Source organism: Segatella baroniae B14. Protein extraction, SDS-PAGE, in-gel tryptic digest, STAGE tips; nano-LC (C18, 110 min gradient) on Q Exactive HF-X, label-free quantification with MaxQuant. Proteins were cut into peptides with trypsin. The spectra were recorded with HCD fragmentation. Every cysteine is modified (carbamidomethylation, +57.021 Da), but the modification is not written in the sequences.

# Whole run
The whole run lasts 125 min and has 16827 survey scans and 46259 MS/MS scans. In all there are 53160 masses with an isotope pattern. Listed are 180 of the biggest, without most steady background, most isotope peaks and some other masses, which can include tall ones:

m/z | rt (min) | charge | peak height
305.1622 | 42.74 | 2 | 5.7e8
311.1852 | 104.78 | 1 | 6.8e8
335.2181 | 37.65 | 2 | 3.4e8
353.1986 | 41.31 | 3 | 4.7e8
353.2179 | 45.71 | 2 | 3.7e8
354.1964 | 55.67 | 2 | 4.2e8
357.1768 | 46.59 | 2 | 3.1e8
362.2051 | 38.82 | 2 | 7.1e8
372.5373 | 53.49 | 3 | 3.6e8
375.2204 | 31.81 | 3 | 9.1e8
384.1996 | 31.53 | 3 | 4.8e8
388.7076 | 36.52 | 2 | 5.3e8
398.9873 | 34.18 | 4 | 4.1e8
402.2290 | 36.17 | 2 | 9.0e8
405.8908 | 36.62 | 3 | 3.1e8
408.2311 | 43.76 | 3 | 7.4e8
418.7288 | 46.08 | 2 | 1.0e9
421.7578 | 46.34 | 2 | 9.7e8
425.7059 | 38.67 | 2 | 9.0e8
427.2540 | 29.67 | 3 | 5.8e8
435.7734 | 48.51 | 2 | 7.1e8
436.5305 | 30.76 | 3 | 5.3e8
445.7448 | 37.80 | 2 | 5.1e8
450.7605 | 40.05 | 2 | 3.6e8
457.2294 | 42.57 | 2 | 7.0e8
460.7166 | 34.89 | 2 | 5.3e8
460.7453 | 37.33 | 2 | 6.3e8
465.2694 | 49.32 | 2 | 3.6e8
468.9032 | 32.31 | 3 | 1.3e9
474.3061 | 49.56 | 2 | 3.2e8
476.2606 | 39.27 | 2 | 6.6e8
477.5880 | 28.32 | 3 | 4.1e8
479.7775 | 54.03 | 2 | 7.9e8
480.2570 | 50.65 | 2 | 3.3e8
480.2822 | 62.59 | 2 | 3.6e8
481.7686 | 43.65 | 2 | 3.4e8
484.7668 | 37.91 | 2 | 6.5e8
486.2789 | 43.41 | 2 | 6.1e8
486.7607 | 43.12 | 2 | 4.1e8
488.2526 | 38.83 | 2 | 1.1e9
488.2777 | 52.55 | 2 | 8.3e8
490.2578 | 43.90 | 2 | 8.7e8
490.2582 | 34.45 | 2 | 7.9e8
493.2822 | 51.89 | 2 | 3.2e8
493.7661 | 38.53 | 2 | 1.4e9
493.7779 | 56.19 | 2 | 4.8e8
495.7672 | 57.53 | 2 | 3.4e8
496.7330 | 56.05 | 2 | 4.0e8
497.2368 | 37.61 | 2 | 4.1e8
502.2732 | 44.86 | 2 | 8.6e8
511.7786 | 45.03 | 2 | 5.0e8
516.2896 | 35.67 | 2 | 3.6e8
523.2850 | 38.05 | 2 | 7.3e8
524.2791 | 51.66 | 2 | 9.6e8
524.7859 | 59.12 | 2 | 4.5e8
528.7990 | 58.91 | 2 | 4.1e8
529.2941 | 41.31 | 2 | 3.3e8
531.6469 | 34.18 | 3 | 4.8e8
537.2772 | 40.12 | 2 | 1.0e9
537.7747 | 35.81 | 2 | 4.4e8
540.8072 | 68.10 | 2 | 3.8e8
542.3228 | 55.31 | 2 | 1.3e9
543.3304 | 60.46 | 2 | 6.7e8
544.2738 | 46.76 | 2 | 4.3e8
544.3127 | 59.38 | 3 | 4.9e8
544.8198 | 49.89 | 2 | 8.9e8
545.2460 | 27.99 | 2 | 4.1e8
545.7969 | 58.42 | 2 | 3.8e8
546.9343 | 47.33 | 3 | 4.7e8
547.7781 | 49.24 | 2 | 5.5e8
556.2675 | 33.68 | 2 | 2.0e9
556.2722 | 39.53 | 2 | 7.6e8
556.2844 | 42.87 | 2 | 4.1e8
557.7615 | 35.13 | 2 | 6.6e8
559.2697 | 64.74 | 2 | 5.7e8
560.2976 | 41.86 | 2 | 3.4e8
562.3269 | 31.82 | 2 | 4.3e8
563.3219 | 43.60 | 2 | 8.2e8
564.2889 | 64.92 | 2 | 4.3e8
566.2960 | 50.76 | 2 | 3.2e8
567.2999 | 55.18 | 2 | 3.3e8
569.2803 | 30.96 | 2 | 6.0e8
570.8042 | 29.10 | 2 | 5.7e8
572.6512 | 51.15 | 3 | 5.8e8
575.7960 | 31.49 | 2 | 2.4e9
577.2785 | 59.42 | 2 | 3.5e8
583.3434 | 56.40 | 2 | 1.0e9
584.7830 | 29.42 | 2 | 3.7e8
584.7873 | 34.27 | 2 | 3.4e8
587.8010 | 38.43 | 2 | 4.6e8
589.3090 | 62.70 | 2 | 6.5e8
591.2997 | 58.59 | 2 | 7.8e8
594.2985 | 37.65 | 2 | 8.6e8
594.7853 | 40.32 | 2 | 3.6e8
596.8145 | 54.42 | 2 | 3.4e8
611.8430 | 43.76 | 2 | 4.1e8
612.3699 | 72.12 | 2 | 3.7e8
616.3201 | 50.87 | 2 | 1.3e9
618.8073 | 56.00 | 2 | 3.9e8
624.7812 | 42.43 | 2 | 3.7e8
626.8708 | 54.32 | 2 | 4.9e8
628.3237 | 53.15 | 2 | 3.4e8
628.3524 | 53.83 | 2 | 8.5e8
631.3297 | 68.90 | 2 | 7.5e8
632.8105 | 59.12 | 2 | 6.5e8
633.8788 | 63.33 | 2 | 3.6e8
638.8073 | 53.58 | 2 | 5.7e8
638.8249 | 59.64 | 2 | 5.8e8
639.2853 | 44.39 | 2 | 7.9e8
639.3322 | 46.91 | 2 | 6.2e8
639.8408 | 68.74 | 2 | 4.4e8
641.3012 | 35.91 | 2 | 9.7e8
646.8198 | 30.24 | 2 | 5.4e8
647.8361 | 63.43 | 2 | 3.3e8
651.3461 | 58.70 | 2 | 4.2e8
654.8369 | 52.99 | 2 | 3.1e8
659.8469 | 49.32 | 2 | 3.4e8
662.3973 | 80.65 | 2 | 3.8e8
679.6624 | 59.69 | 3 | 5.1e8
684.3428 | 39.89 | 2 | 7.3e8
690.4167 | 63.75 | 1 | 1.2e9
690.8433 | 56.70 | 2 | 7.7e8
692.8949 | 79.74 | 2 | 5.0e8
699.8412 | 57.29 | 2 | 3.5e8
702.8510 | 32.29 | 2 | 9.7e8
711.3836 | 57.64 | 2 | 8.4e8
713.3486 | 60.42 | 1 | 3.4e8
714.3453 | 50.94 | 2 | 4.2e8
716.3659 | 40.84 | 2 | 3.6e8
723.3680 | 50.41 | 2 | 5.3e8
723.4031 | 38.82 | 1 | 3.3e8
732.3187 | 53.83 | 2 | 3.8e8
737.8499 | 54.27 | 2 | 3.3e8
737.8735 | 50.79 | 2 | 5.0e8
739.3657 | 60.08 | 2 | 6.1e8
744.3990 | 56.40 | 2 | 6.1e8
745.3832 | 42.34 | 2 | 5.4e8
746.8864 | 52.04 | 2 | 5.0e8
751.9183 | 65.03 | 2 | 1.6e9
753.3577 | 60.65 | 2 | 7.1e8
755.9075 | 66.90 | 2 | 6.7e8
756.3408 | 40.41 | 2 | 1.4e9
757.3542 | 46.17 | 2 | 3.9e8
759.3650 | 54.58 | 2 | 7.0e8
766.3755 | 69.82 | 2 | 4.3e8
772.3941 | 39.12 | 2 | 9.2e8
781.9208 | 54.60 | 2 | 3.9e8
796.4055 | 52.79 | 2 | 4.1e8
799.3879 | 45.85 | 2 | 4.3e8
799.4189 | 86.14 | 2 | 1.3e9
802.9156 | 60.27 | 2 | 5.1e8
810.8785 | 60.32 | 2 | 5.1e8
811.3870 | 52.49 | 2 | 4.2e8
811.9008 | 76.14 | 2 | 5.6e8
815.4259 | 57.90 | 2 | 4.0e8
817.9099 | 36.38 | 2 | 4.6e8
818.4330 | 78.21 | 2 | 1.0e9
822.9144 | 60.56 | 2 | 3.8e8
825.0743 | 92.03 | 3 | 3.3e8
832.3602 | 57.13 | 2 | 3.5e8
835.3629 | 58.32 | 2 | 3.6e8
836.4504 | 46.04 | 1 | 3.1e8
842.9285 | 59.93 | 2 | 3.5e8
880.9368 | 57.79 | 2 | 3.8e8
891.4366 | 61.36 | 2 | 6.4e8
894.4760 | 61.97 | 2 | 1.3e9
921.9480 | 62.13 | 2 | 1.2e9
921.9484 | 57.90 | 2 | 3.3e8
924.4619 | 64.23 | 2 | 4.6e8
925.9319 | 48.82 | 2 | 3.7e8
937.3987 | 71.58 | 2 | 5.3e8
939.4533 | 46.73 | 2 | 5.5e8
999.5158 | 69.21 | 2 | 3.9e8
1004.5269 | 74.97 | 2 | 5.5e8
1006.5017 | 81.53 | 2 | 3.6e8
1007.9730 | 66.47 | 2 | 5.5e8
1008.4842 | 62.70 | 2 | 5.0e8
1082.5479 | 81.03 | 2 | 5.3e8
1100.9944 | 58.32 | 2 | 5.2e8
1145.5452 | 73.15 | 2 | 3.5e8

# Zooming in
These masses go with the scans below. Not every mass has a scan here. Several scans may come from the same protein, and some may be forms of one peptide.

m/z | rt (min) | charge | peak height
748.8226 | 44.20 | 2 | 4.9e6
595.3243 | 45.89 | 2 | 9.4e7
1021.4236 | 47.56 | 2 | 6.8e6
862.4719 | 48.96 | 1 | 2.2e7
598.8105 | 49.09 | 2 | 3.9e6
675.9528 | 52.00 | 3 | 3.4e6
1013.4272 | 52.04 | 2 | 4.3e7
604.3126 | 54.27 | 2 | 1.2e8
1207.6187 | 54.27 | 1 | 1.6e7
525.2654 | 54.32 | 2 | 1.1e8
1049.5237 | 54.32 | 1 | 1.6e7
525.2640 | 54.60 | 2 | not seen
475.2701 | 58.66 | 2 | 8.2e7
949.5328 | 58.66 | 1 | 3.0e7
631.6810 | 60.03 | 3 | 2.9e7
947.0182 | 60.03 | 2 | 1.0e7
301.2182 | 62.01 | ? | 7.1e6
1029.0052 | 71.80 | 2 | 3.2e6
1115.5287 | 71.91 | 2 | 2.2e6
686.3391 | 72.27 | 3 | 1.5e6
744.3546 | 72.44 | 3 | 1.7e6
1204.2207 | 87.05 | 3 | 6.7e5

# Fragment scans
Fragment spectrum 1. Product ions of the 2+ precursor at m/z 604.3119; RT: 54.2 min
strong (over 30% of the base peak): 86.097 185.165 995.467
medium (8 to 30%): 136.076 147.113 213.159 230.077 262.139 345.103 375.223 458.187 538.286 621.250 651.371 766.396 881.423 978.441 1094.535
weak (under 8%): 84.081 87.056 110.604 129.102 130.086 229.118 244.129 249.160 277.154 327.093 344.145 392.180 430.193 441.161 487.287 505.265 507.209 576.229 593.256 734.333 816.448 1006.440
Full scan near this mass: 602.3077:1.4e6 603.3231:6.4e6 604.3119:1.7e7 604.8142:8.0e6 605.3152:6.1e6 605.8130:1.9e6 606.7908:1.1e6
Ranked matches: {"LVNDDLYLDK": "almost certain"}
From: Uncharacterized protein (PBR_0282, D8DV03, Segatella baroniae)
Assigned peaks: a2 185.165, immonium L/I 86.097, y8 995.467, y4 538.286, b2 213.159, y3 375.223, int(NDDL) 458.187, int(NDD) 345.103, y2 262.139, y5 651.371, immonium Y 136.076, y7 881.423, y6 766.396, y1 147.113, int(ND) 230.077, y9 1094.535, y8-NH3 978.441, int(DLY) 392.180, y1-H2O 129.102, int(DDL) 344.145, immonium K-NH3 84.081, y1-NH3 130.086, int(LY) 277.154, int(DDLY) 507.209, int(LY-CO) 249.160, int(DL) 229.118, immonium N 87.056, y2-H2O 244.129, int(DLYL) 505.265

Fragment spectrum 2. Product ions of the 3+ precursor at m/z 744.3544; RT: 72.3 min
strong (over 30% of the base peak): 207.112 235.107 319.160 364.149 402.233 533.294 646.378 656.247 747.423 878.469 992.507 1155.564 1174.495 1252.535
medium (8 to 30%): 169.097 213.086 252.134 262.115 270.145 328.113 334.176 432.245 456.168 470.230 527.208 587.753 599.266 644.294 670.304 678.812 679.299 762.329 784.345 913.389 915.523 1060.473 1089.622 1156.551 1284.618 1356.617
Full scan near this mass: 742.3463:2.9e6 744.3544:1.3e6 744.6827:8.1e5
Ranked matches: {"AYELPATEAEYNMTITIGDK at M+1": "almost certain"}
From: Uncharacterized protein (PBR_0282, D8DV03, Segatella baroniae)
Assigned peaks: a2 207.112, b2 235.107, y5 533.294, y7 747.423, b3 364.149, y3 319.160, y9 992.507, y10 1155.564, y8 878.469, y6 646.378, y4 432.245, int(PATEAE) 599.266, int(PA) 169.097, y11 1284.618, int(PAT-H2O) 252.134, int(PAT) 270.145

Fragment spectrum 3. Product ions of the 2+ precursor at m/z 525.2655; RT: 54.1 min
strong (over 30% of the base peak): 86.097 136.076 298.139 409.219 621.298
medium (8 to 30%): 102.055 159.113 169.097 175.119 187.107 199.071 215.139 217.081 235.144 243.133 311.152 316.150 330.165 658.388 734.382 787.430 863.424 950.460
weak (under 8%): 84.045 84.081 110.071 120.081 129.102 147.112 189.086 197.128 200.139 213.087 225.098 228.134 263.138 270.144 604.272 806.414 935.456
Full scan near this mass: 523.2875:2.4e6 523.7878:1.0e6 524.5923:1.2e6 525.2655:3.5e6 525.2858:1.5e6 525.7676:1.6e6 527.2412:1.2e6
Ranked matches: {"VSELPDFSR": "almost certain"}
From: Uncharacterized protein (PBR_0282, D8DV03, Segatella baroniae)
Assigned peaks: y5 621.298, b3-H2O 298.139, immonium L/I 86.097, y3 409.219, b2-H2O 169.097, a2 159.113, immonium E 102.055, b2 187.107, y5^2+ 311.152, y8 950.460, b3 316.150, y6 734.382, y7 863.424, int(SE) 217.081, int(EL-CO) 215.139, y1 175.119, int(SE-H2O) 199.071, int(SEL) 330.165, int(EL) 243.133, immonium F 120.081, immonium E-H2O 84.045, y5-NH3 604.272, int(PD) 213.087, int(SE-CO) 189.086

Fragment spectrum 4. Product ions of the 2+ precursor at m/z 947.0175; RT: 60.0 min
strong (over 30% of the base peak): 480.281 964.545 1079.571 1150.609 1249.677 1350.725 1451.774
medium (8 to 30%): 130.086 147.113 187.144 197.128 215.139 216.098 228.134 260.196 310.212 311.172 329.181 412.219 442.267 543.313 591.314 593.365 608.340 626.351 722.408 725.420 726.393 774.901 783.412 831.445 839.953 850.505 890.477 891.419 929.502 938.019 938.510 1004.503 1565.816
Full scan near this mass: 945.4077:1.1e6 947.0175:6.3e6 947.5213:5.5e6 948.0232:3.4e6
Ranked matches: {"LTLNTTVADNKELGYIK": "almost certain"}
From: Uncharacterized protein (PBR_0282, D8DV03, Segatella baroniae)
Assigned peaks: y10 1150.609, y11 1249.677, y12 1350.725, y9 1079.571, y8 964.545, y13 1451.774, y4 480.281, b2 215.139, y15^2+ 839.953, y5 593.365, y14^2+ 783.412, y14 1565.816, parent-NH3^2+ 938.510, b3-H2O 310.212, y2 260.196, a2 187.144, b2-H2O 197.128, int(TLN) 329.181, y6 722.408, y13^2+ 726.393, y1 147.113, parent-H2O^2+ 938.019, int(NT) 216.098, int(LN) 228.134, y16^2+ 890.477, b6-H2O 626.351, b4 442.267, y14-NH3^2+ 774.901, y15-NH3^2+ 831.445, y7 850.505, b7-H2O 725.420, b5 543.313, y1-NH3 130.086, int(TLN-H2O) 311.172

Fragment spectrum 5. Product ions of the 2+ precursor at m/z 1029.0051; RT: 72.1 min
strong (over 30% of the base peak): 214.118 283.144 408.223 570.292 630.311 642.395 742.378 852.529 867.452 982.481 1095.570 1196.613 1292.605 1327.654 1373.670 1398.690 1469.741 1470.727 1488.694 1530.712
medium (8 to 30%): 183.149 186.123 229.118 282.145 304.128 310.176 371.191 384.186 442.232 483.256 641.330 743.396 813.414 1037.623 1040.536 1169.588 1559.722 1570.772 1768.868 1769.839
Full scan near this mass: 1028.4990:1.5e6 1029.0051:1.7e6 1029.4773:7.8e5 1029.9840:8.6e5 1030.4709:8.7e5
Ranked matches: {"WTPTTAAMTLDGTTTVNFK at M+1": "almost certain"}
From: Uncharacterized protein (PBR_0282, D8DV03, Segatella baroniae)
Assigned peaks: y11 1196.613, y12 1327.654, y9 982.481, y8 867.452, y13 1398.690, y10 1095.570, y3 408.223, int(PTTAA) 442.232, y17 1768.868, y15 1570.772, int(PTTA) 371.191

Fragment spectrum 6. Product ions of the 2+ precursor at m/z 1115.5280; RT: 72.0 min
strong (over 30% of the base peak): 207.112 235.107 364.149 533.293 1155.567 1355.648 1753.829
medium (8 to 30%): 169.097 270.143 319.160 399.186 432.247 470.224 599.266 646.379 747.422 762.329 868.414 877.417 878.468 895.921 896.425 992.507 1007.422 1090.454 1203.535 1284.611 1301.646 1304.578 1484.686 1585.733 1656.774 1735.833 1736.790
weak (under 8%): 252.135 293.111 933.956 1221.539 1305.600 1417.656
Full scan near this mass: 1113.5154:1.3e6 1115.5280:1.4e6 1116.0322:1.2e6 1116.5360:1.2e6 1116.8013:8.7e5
Ranked matches: {"AYELPATEAEYNMTITIGDK": "almost certain"}
From: Uncharacterized protein (PBR_0282, D8DV03, Segatella baroniae)
Assigned peaks: y16 1753.829, b2 235.107, b3 364.149, a2 207.112, y12 1355.648, y5 533.293, y10 1155.567, y11 1284.611, y13 1484.686, y16^2+ 877.417, y14 1585.733, y9 992.507, y3 319.160, y7 747.422, int(PATEAE) 599.266, y16-H2O^2+ 868.414, y6 646.379, y15 1656.774, int(PATE) 399.186, y8 878.468, y4 432.247, int(PATEA) 470.224, int(PA) 169.097, int(PAT) 270.143, y16-NH3 1736.790, int(YE) 293.111, y17^2+ 933.956, int(PAT-H2O) 252.135

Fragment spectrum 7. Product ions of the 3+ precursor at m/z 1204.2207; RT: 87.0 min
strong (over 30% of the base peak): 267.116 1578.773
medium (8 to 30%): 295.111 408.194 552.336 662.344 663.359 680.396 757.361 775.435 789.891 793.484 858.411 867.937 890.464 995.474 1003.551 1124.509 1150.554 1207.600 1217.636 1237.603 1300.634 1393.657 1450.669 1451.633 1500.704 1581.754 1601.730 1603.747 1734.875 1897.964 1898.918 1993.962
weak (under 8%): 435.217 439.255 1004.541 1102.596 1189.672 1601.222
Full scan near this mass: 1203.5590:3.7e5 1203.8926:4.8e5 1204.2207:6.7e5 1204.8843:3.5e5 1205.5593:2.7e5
Ranked matches: {"MYLSDVDDAADLSSDLYGVPMLIEHTGAYQYR at M+2": "highly likely"}
From: Uncharacterized protein (PBR_0282, D8DV03, Segatella baroniae)
Assigned peaks: y13 1578.773, a2 267.116, y13^2+ 789.891, y9 1124.509, b2 295.111, y29^2+ isotope 1601.730, y8 995.474, y15 1734.875, y7 858.411, y10 1237.603, y6 757.361, y16 1897.964, y15^2+ 867.937, b3 408.194, y17-NH3 1993.962, y20^2+ 1150.554, y26^2+ 1450.669, y29^2+ 1601.222

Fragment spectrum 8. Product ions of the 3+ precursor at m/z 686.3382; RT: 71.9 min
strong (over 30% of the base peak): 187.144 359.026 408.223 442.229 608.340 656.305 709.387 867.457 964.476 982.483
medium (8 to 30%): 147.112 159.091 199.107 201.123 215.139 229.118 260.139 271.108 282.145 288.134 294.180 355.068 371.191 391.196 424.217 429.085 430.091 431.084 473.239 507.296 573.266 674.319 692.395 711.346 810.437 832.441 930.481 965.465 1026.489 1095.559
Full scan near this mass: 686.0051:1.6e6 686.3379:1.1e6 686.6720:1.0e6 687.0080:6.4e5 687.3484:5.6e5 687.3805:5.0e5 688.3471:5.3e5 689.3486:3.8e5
Ranked matches: {"WTPTTAAMTLDGTTTVNFK at M+1": "almost certain"}
From: Uncharacterized protein (PBR_0282, D8DV03, Segatella baroniae)
Assigned peaks: y9 982.483, y8 867.457, y3 408.223, y6 709.387, int(TL-CO) 187.144, y9-H2O 964.476, int(PTTAA) 442.229, y5 608.340, b2 288.134, y4 507.296, a2 260.139, immonium W 159.091, y10 1095.559, b7-H2O 711.346, int(TV) 201.123, y7 810.437, y3-NH3 391.196, int(PTTA) 371.191, y1 147.112, int(TL) 215.139, y2 294.180, int(PTTAAM) 573.266, int(LD) 229.118, y9-NH3 965.465, int(TP) 199.107

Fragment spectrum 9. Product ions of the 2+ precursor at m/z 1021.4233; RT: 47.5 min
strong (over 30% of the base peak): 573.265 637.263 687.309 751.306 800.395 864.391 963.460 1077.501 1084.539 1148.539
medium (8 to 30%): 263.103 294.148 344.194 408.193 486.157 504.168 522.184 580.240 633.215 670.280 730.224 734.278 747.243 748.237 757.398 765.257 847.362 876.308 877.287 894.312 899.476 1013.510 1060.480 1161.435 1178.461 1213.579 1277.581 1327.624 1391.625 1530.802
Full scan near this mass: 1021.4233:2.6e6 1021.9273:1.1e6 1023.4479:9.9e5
Ranked matches: {"FDGSDENEANVLNGGDNM(ox)K": "almost certain"}
From: Uncharacterized protein (PBR_0282, D8DV03, Segatella baroniae)
Assigned peaks: y8 864.391, y7 751.306, y6 637.263, y11 1148.539, y8-CH4SO 800.395, y10 1077.501, y13-H2O^2+ 687.309, y9 963.460, y11-CH4SO 1084.539, y6-CH4SO 573.265, y10-CH4SO 1013.510, y3 408.193, y13 1391.625, y12 1277.581, y7-NH3 734.278, y5 580.240, b2 263.103, b11 1178.461, b8 894.312, y13-CH4SO 1327.624, y12-CH4SO 1213.579, y8-NH3 847.362, b6-H2O 633.215, b5 522.184, b11-NH3 1161.435, b7-NH3 748.237, y10-NH3 1060.480, b8-NH3 877.287, y2 294.148, y3-CH4SO 344.194, b8-H2O 876.308

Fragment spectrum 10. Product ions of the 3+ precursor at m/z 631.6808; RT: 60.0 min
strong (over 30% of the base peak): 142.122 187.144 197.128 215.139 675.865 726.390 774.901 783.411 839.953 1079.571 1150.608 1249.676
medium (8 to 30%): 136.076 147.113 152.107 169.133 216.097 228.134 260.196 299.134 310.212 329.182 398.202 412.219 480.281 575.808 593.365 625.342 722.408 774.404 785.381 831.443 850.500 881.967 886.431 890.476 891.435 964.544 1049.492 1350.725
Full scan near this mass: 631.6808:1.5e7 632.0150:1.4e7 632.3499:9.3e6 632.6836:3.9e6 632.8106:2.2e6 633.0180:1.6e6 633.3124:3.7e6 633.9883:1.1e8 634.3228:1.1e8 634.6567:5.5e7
Same neutral mass as scan 4, at another charge and at about the same time. Recurring here: scan 4's y9, y10, y11, y12, y13^2+, y14^2+, y15^2+ and y16^2+.
Ranked matches: {"LTLNTTVADNKELGYIK": "almost certain"}
From: Uncharacterized protein (PBR_0282, D8DV03, Segatella baroniae)
Assigned peaks: y10 1150.608, a2 187.144, y14^2+ 783.411, b2 215.139, y15^2+ 839.953, y13^2+ 726.390, y11 1249.676, y9 1079.571, y12^2+ 675.865, y14-NH3^2+ 774.901, b2-H2O 197.128, y5 593.365, y8 964.544, y6 722.408, y4 480.281, y12 1350.725, y16^2+ 890.476, immonium Y 136.076, y1 147.113, y11^2+ 625.342, y2 260.196, int(LN) 228.134, int(NT) 216.097, y15-NH3^2+ 831.443, y14-H2O^2+ 774.404, y10^2+ 575.808, b3-H2O 310.212, int(TLN) 329.182, y16-NH3^2+ 881.967, y7 850.500

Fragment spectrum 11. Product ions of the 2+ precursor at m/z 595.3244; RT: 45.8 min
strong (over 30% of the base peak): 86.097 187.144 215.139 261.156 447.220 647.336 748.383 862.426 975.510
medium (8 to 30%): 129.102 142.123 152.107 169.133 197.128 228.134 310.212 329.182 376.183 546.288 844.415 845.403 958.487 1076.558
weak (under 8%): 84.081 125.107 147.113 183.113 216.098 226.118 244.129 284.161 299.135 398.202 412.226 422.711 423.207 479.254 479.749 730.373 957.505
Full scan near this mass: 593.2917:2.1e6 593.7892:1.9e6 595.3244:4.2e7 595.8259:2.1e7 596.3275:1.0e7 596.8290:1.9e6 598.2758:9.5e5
Compared with scan 4, the neutral mass is about 703.39 Da lighter. The peaks in common include that scan's b2 and y1. Shifted by that mass: that scan's y8 to 261.156 (y2 here), y9 to 376.183 (y3 here), y10 to 447.220 (y4 here), y11 to 546.288 (y5 here), y12 to 647.336 (y6 here).
Ranked matches: {"LTLNTTVADNK": "almost certain"}
From: Uncharacterized protein (PBR_0282, D8DV03, Segatella baroniae)
Assigned peaks: immonium L/I 86.097, a2 187.144, y8 862.426, b2 215.139, y9 975.510, y4 447.220, y7 748.383, y2 261.156, y6 647.336, b2-H2O 197.128, y5 546.288, b3-H2O 310.212, y3 376.183, y8-NH3 845.403, y1-H2O 129.102, y10 1076.558, int(LN) 228.134, y9-NH3 958.487, y8-H2O 844.415, int(TLN) 329.182, int(NT) 216.098, y1 147.113, y8-H2O^2+ 422.711, y2-NH3 244.129, y9-H2O^2+ 479.254, immonium K-NH3 84.081, y9-NH3^2+ 479.749, y8-NH3^2+ 423.207, y9-H2O 957.505, y7-H2O 730.373

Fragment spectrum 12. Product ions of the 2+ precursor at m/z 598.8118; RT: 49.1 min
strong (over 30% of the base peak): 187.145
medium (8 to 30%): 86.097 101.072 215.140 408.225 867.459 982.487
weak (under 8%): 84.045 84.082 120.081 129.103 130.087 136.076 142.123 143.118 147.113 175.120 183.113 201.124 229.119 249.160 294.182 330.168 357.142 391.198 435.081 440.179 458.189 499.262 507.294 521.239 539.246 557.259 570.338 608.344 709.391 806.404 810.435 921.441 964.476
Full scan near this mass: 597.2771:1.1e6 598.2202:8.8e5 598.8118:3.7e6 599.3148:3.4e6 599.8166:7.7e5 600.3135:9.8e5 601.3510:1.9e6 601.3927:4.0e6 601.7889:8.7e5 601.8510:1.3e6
Ranked matches: {"TLDGTTTVNFK": "almost certain"}
From: Uncharacterized protein (PBR_0282, D8DV03, Segatella baroniae)
Assigned peaks: a2 187.145, y9 982.487, immonium L/I 86.097, b2 215.140, y3 408.225, y8 867.459, y6 709.391, y1-H2O 129.103, y1 147.113, y4 507.294, y9-H2O 964.476, y5 608.344, immonium K-NH3 84.082, immonium F 120.081, y3-NH3 391.198, b3 330.168, y2 294.182, y1-NH3 130.087, y7 810.435, int(TV) 201.124, int(LD) 229.119, int(TV-H2O) 183.113

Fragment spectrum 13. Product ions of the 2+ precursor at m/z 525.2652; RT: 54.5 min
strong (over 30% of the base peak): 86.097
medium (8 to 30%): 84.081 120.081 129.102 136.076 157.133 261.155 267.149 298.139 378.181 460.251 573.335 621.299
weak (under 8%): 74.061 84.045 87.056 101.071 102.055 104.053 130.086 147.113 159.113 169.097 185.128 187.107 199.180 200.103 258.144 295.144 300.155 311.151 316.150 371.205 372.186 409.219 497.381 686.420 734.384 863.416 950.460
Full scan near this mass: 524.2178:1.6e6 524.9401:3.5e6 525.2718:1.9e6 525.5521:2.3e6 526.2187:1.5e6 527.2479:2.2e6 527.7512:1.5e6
Same precursor as scan 3 and at about the same time. The peaks in common include that scan's b2, b3, y3, y5, y5^2+, y6 and y8.
Ranked matches: {"VSELPDFSR": "almost certain"}
From: Uncharacterized protein (PBR_0282, D8DV03, Segatella baroniae)
Assigned peaks: immonium L/I 86.097, immonium F 120.081, y5 621.299, b3-H2O 298.139, immonium E-H2O 84.045, y3 409.219, immonium E 102.055, b2-H2O 169.097, a2 159.113, y6 734.384, b2 187.107, y5^2+ 311.151, b3 316.150, y8 950.460

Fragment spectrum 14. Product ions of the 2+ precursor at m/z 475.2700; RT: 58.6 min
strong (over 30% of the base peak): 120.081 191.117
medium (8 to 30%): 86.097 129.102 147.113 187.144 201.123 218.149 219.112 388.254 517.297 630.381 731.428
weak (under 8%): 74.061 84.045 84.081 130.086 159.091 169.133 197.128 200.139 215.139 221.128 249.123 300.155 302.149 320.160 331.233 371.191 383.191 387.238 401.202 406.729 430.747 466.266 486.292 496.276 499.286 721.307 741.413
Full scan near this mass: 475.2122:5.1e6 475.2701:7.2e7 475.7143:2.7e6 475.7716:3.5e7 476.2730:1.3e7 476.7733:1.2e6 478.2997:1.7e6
Ranked matches: {"AFTIEGIAK": "almost certain"}
From: Uncharacterized protein (PBR_0282, D8DV03, Segatella baroniae)
Assigned peaks: immonium F 120.081, a2 191.117, y7 731.428, b2 219.112, y5 517.297, y2 218.149, int(TI-CO) 187.144, y4 388.254, y6 630.381, y1 147.113, y1-H2O 129.102, immonium L/I 86.097, y2-NH3 201.123, int(TIEG) 401.202, int(TI) 215.139, y8-H2O^2+ 430.747, int(IEG) 300.155, y1-NH3 130.086, immonium K-NH3 84.081, b3 320.160, b3-H2O 302.149, int(TI-H2O) 197.128, immonium E-H2O 84.045, y5-H2O 499.286, y2-H2O 200.139, parent-H2O^2+ 466.266, int(FT) 249.123, int(FT-CO) 221.128, y3 331.233, immonium T 74.061, int(EGIA) 371.191

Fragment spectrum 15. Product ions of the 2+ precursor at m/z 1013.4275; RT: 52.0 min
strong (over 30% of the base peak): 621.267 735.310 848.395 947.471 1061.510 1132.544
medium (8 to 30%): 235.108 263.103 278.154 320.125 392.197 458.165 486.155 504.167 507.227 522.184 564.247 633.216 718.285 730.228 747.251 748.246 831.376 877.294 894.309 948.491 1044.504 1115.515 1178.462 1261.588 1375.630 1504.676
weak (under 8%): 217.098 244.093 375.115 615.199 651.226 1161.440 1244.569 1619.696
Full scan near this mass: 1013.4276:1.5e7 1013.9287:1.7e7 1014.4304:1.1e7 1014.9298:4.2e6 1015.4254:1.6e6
Against scan 9, this peptide measures about 15.99 Da lighter. Shared peaks include that scan's b2, b5, b8 and b11. Moved by the same mass: that scan's y2 to 278.154, y3 to 392.197, y5 to 564.247, y6 to 621.267, y7 to 735.310.
Ranked matches: {"FDGSDENEANVLNGGDNMK": "almost certain"}
From: Uncharacterized protein (PBR_0282, D8DV03, Segatella baroniae)
Assigned peaks: y8 848.395, y7 735.310, y6 621.267, y11 1132.544, y10 1061.510, y9 947.471, y13 1375.630, y12 1261.588, y3 392.197, y7-NH3 718.285, b2 263.103, y5 564.247, y8-NH3 831.376, b6-H2O 633.216, b5 522.184, y4 507.227, b7-NH3 748.246, b8 894.309, y14 1504.676, y11-NH3 1115.515, b8-NH3 877.294, b11 1178.462, a2 235.108, y2 278.154, b3 320.125, y12-NH3 1244.569, int(EN) 244.093, int(DGSD) 375.115, y15 1619.696, b6 651.226, b11-NH3 1161.440

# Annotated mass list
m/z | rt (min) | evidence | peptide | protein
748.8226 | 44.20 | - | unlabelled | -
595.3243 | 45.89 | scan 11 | LTLNTTVADNK | Uncharacterized protein (D8DV03)
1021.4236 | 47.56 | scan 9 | FDGSDENEANVLNGGDNM(ox)K | Uncharacterized protein (D8DV03)
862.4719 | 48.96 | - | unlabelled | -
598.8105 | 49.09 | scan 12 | TLDGTTTVNFK | Uncharacterized protein (D8DV03)
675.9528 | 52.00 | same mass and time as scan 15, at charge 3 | FDGSDENEANVLNGGDNMK | Uncharacterized protein (D8DV03)
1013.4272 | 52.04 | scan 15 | FDGSDENEANVLNGGDNMK | Uncharacterized protein (D8DV03)
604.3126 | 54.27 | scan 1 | LVNDDLYLDK | Uncharacterized protein (D8DV03)
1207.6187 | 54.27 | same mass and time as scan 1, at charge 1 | LVNDDLYLDK | Uncharacterized protein (D8DV03)
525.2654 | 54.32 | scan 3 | VSELPDFSR | Uncharacterized protein (D8DV03)
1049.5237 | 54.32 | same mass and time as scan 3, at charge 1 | VSELPDFSR | Uncharacterized protein (D8DV03)
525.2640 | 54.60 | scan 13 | VSELPDFSR | Uncharacterized protein (D8DV03)
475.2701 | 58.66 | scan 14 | AFTIEGIAK | Uncharacterized protein (D8DV03)
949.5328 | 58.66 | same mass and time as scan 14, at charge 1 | AFTIEGIAK | Uncharacterized protein (D8DV03)
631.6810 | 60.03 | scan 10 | LTLNTTVADNKELGYIK | Uncharacterized protein (D8DV03)
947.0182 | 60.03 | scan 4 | LTLNTTVADNKELGYIK | Uncharacterized protein (D8DV03)
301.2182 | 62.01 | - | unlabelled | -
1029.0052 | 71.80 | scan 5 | WTPTTAAMTLDGTTTVNFK at M+1 | Uncharacterized protein (D8DV03)
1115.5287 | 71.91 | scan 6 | AYELPATEAEYNMTITIGDK | Uncharacterized protein (D8DV03)
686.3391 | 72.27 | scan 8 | WTPTTAAMTLDGTTTVNFK at M+1 | Uncharacterized protein (D8DV03)
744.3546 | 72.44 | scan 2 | AYELPATEAEYNMTITIGDK at M+1 | Uncharacterized protein (D8DV03)
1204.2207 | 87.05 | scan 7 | MYLSDVDDAADLSSDLYGVPMLIEHTGAYQYR at M+2 | Uncharacterized protein (D8DV03)

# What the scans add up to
- Scans 1, 2, 3, 4, 5, 6, 7, 8, 9, 10, 11, 12, 13, 14 and 15: 10 peptides of Uncharacterized protein (PBR_0282, D8DV03, Segatella baroniae). These scans cover residues 42-50, 60-69, 151-167, 191-210, 223-263, 332-350 and 426-444 of its 471 residues.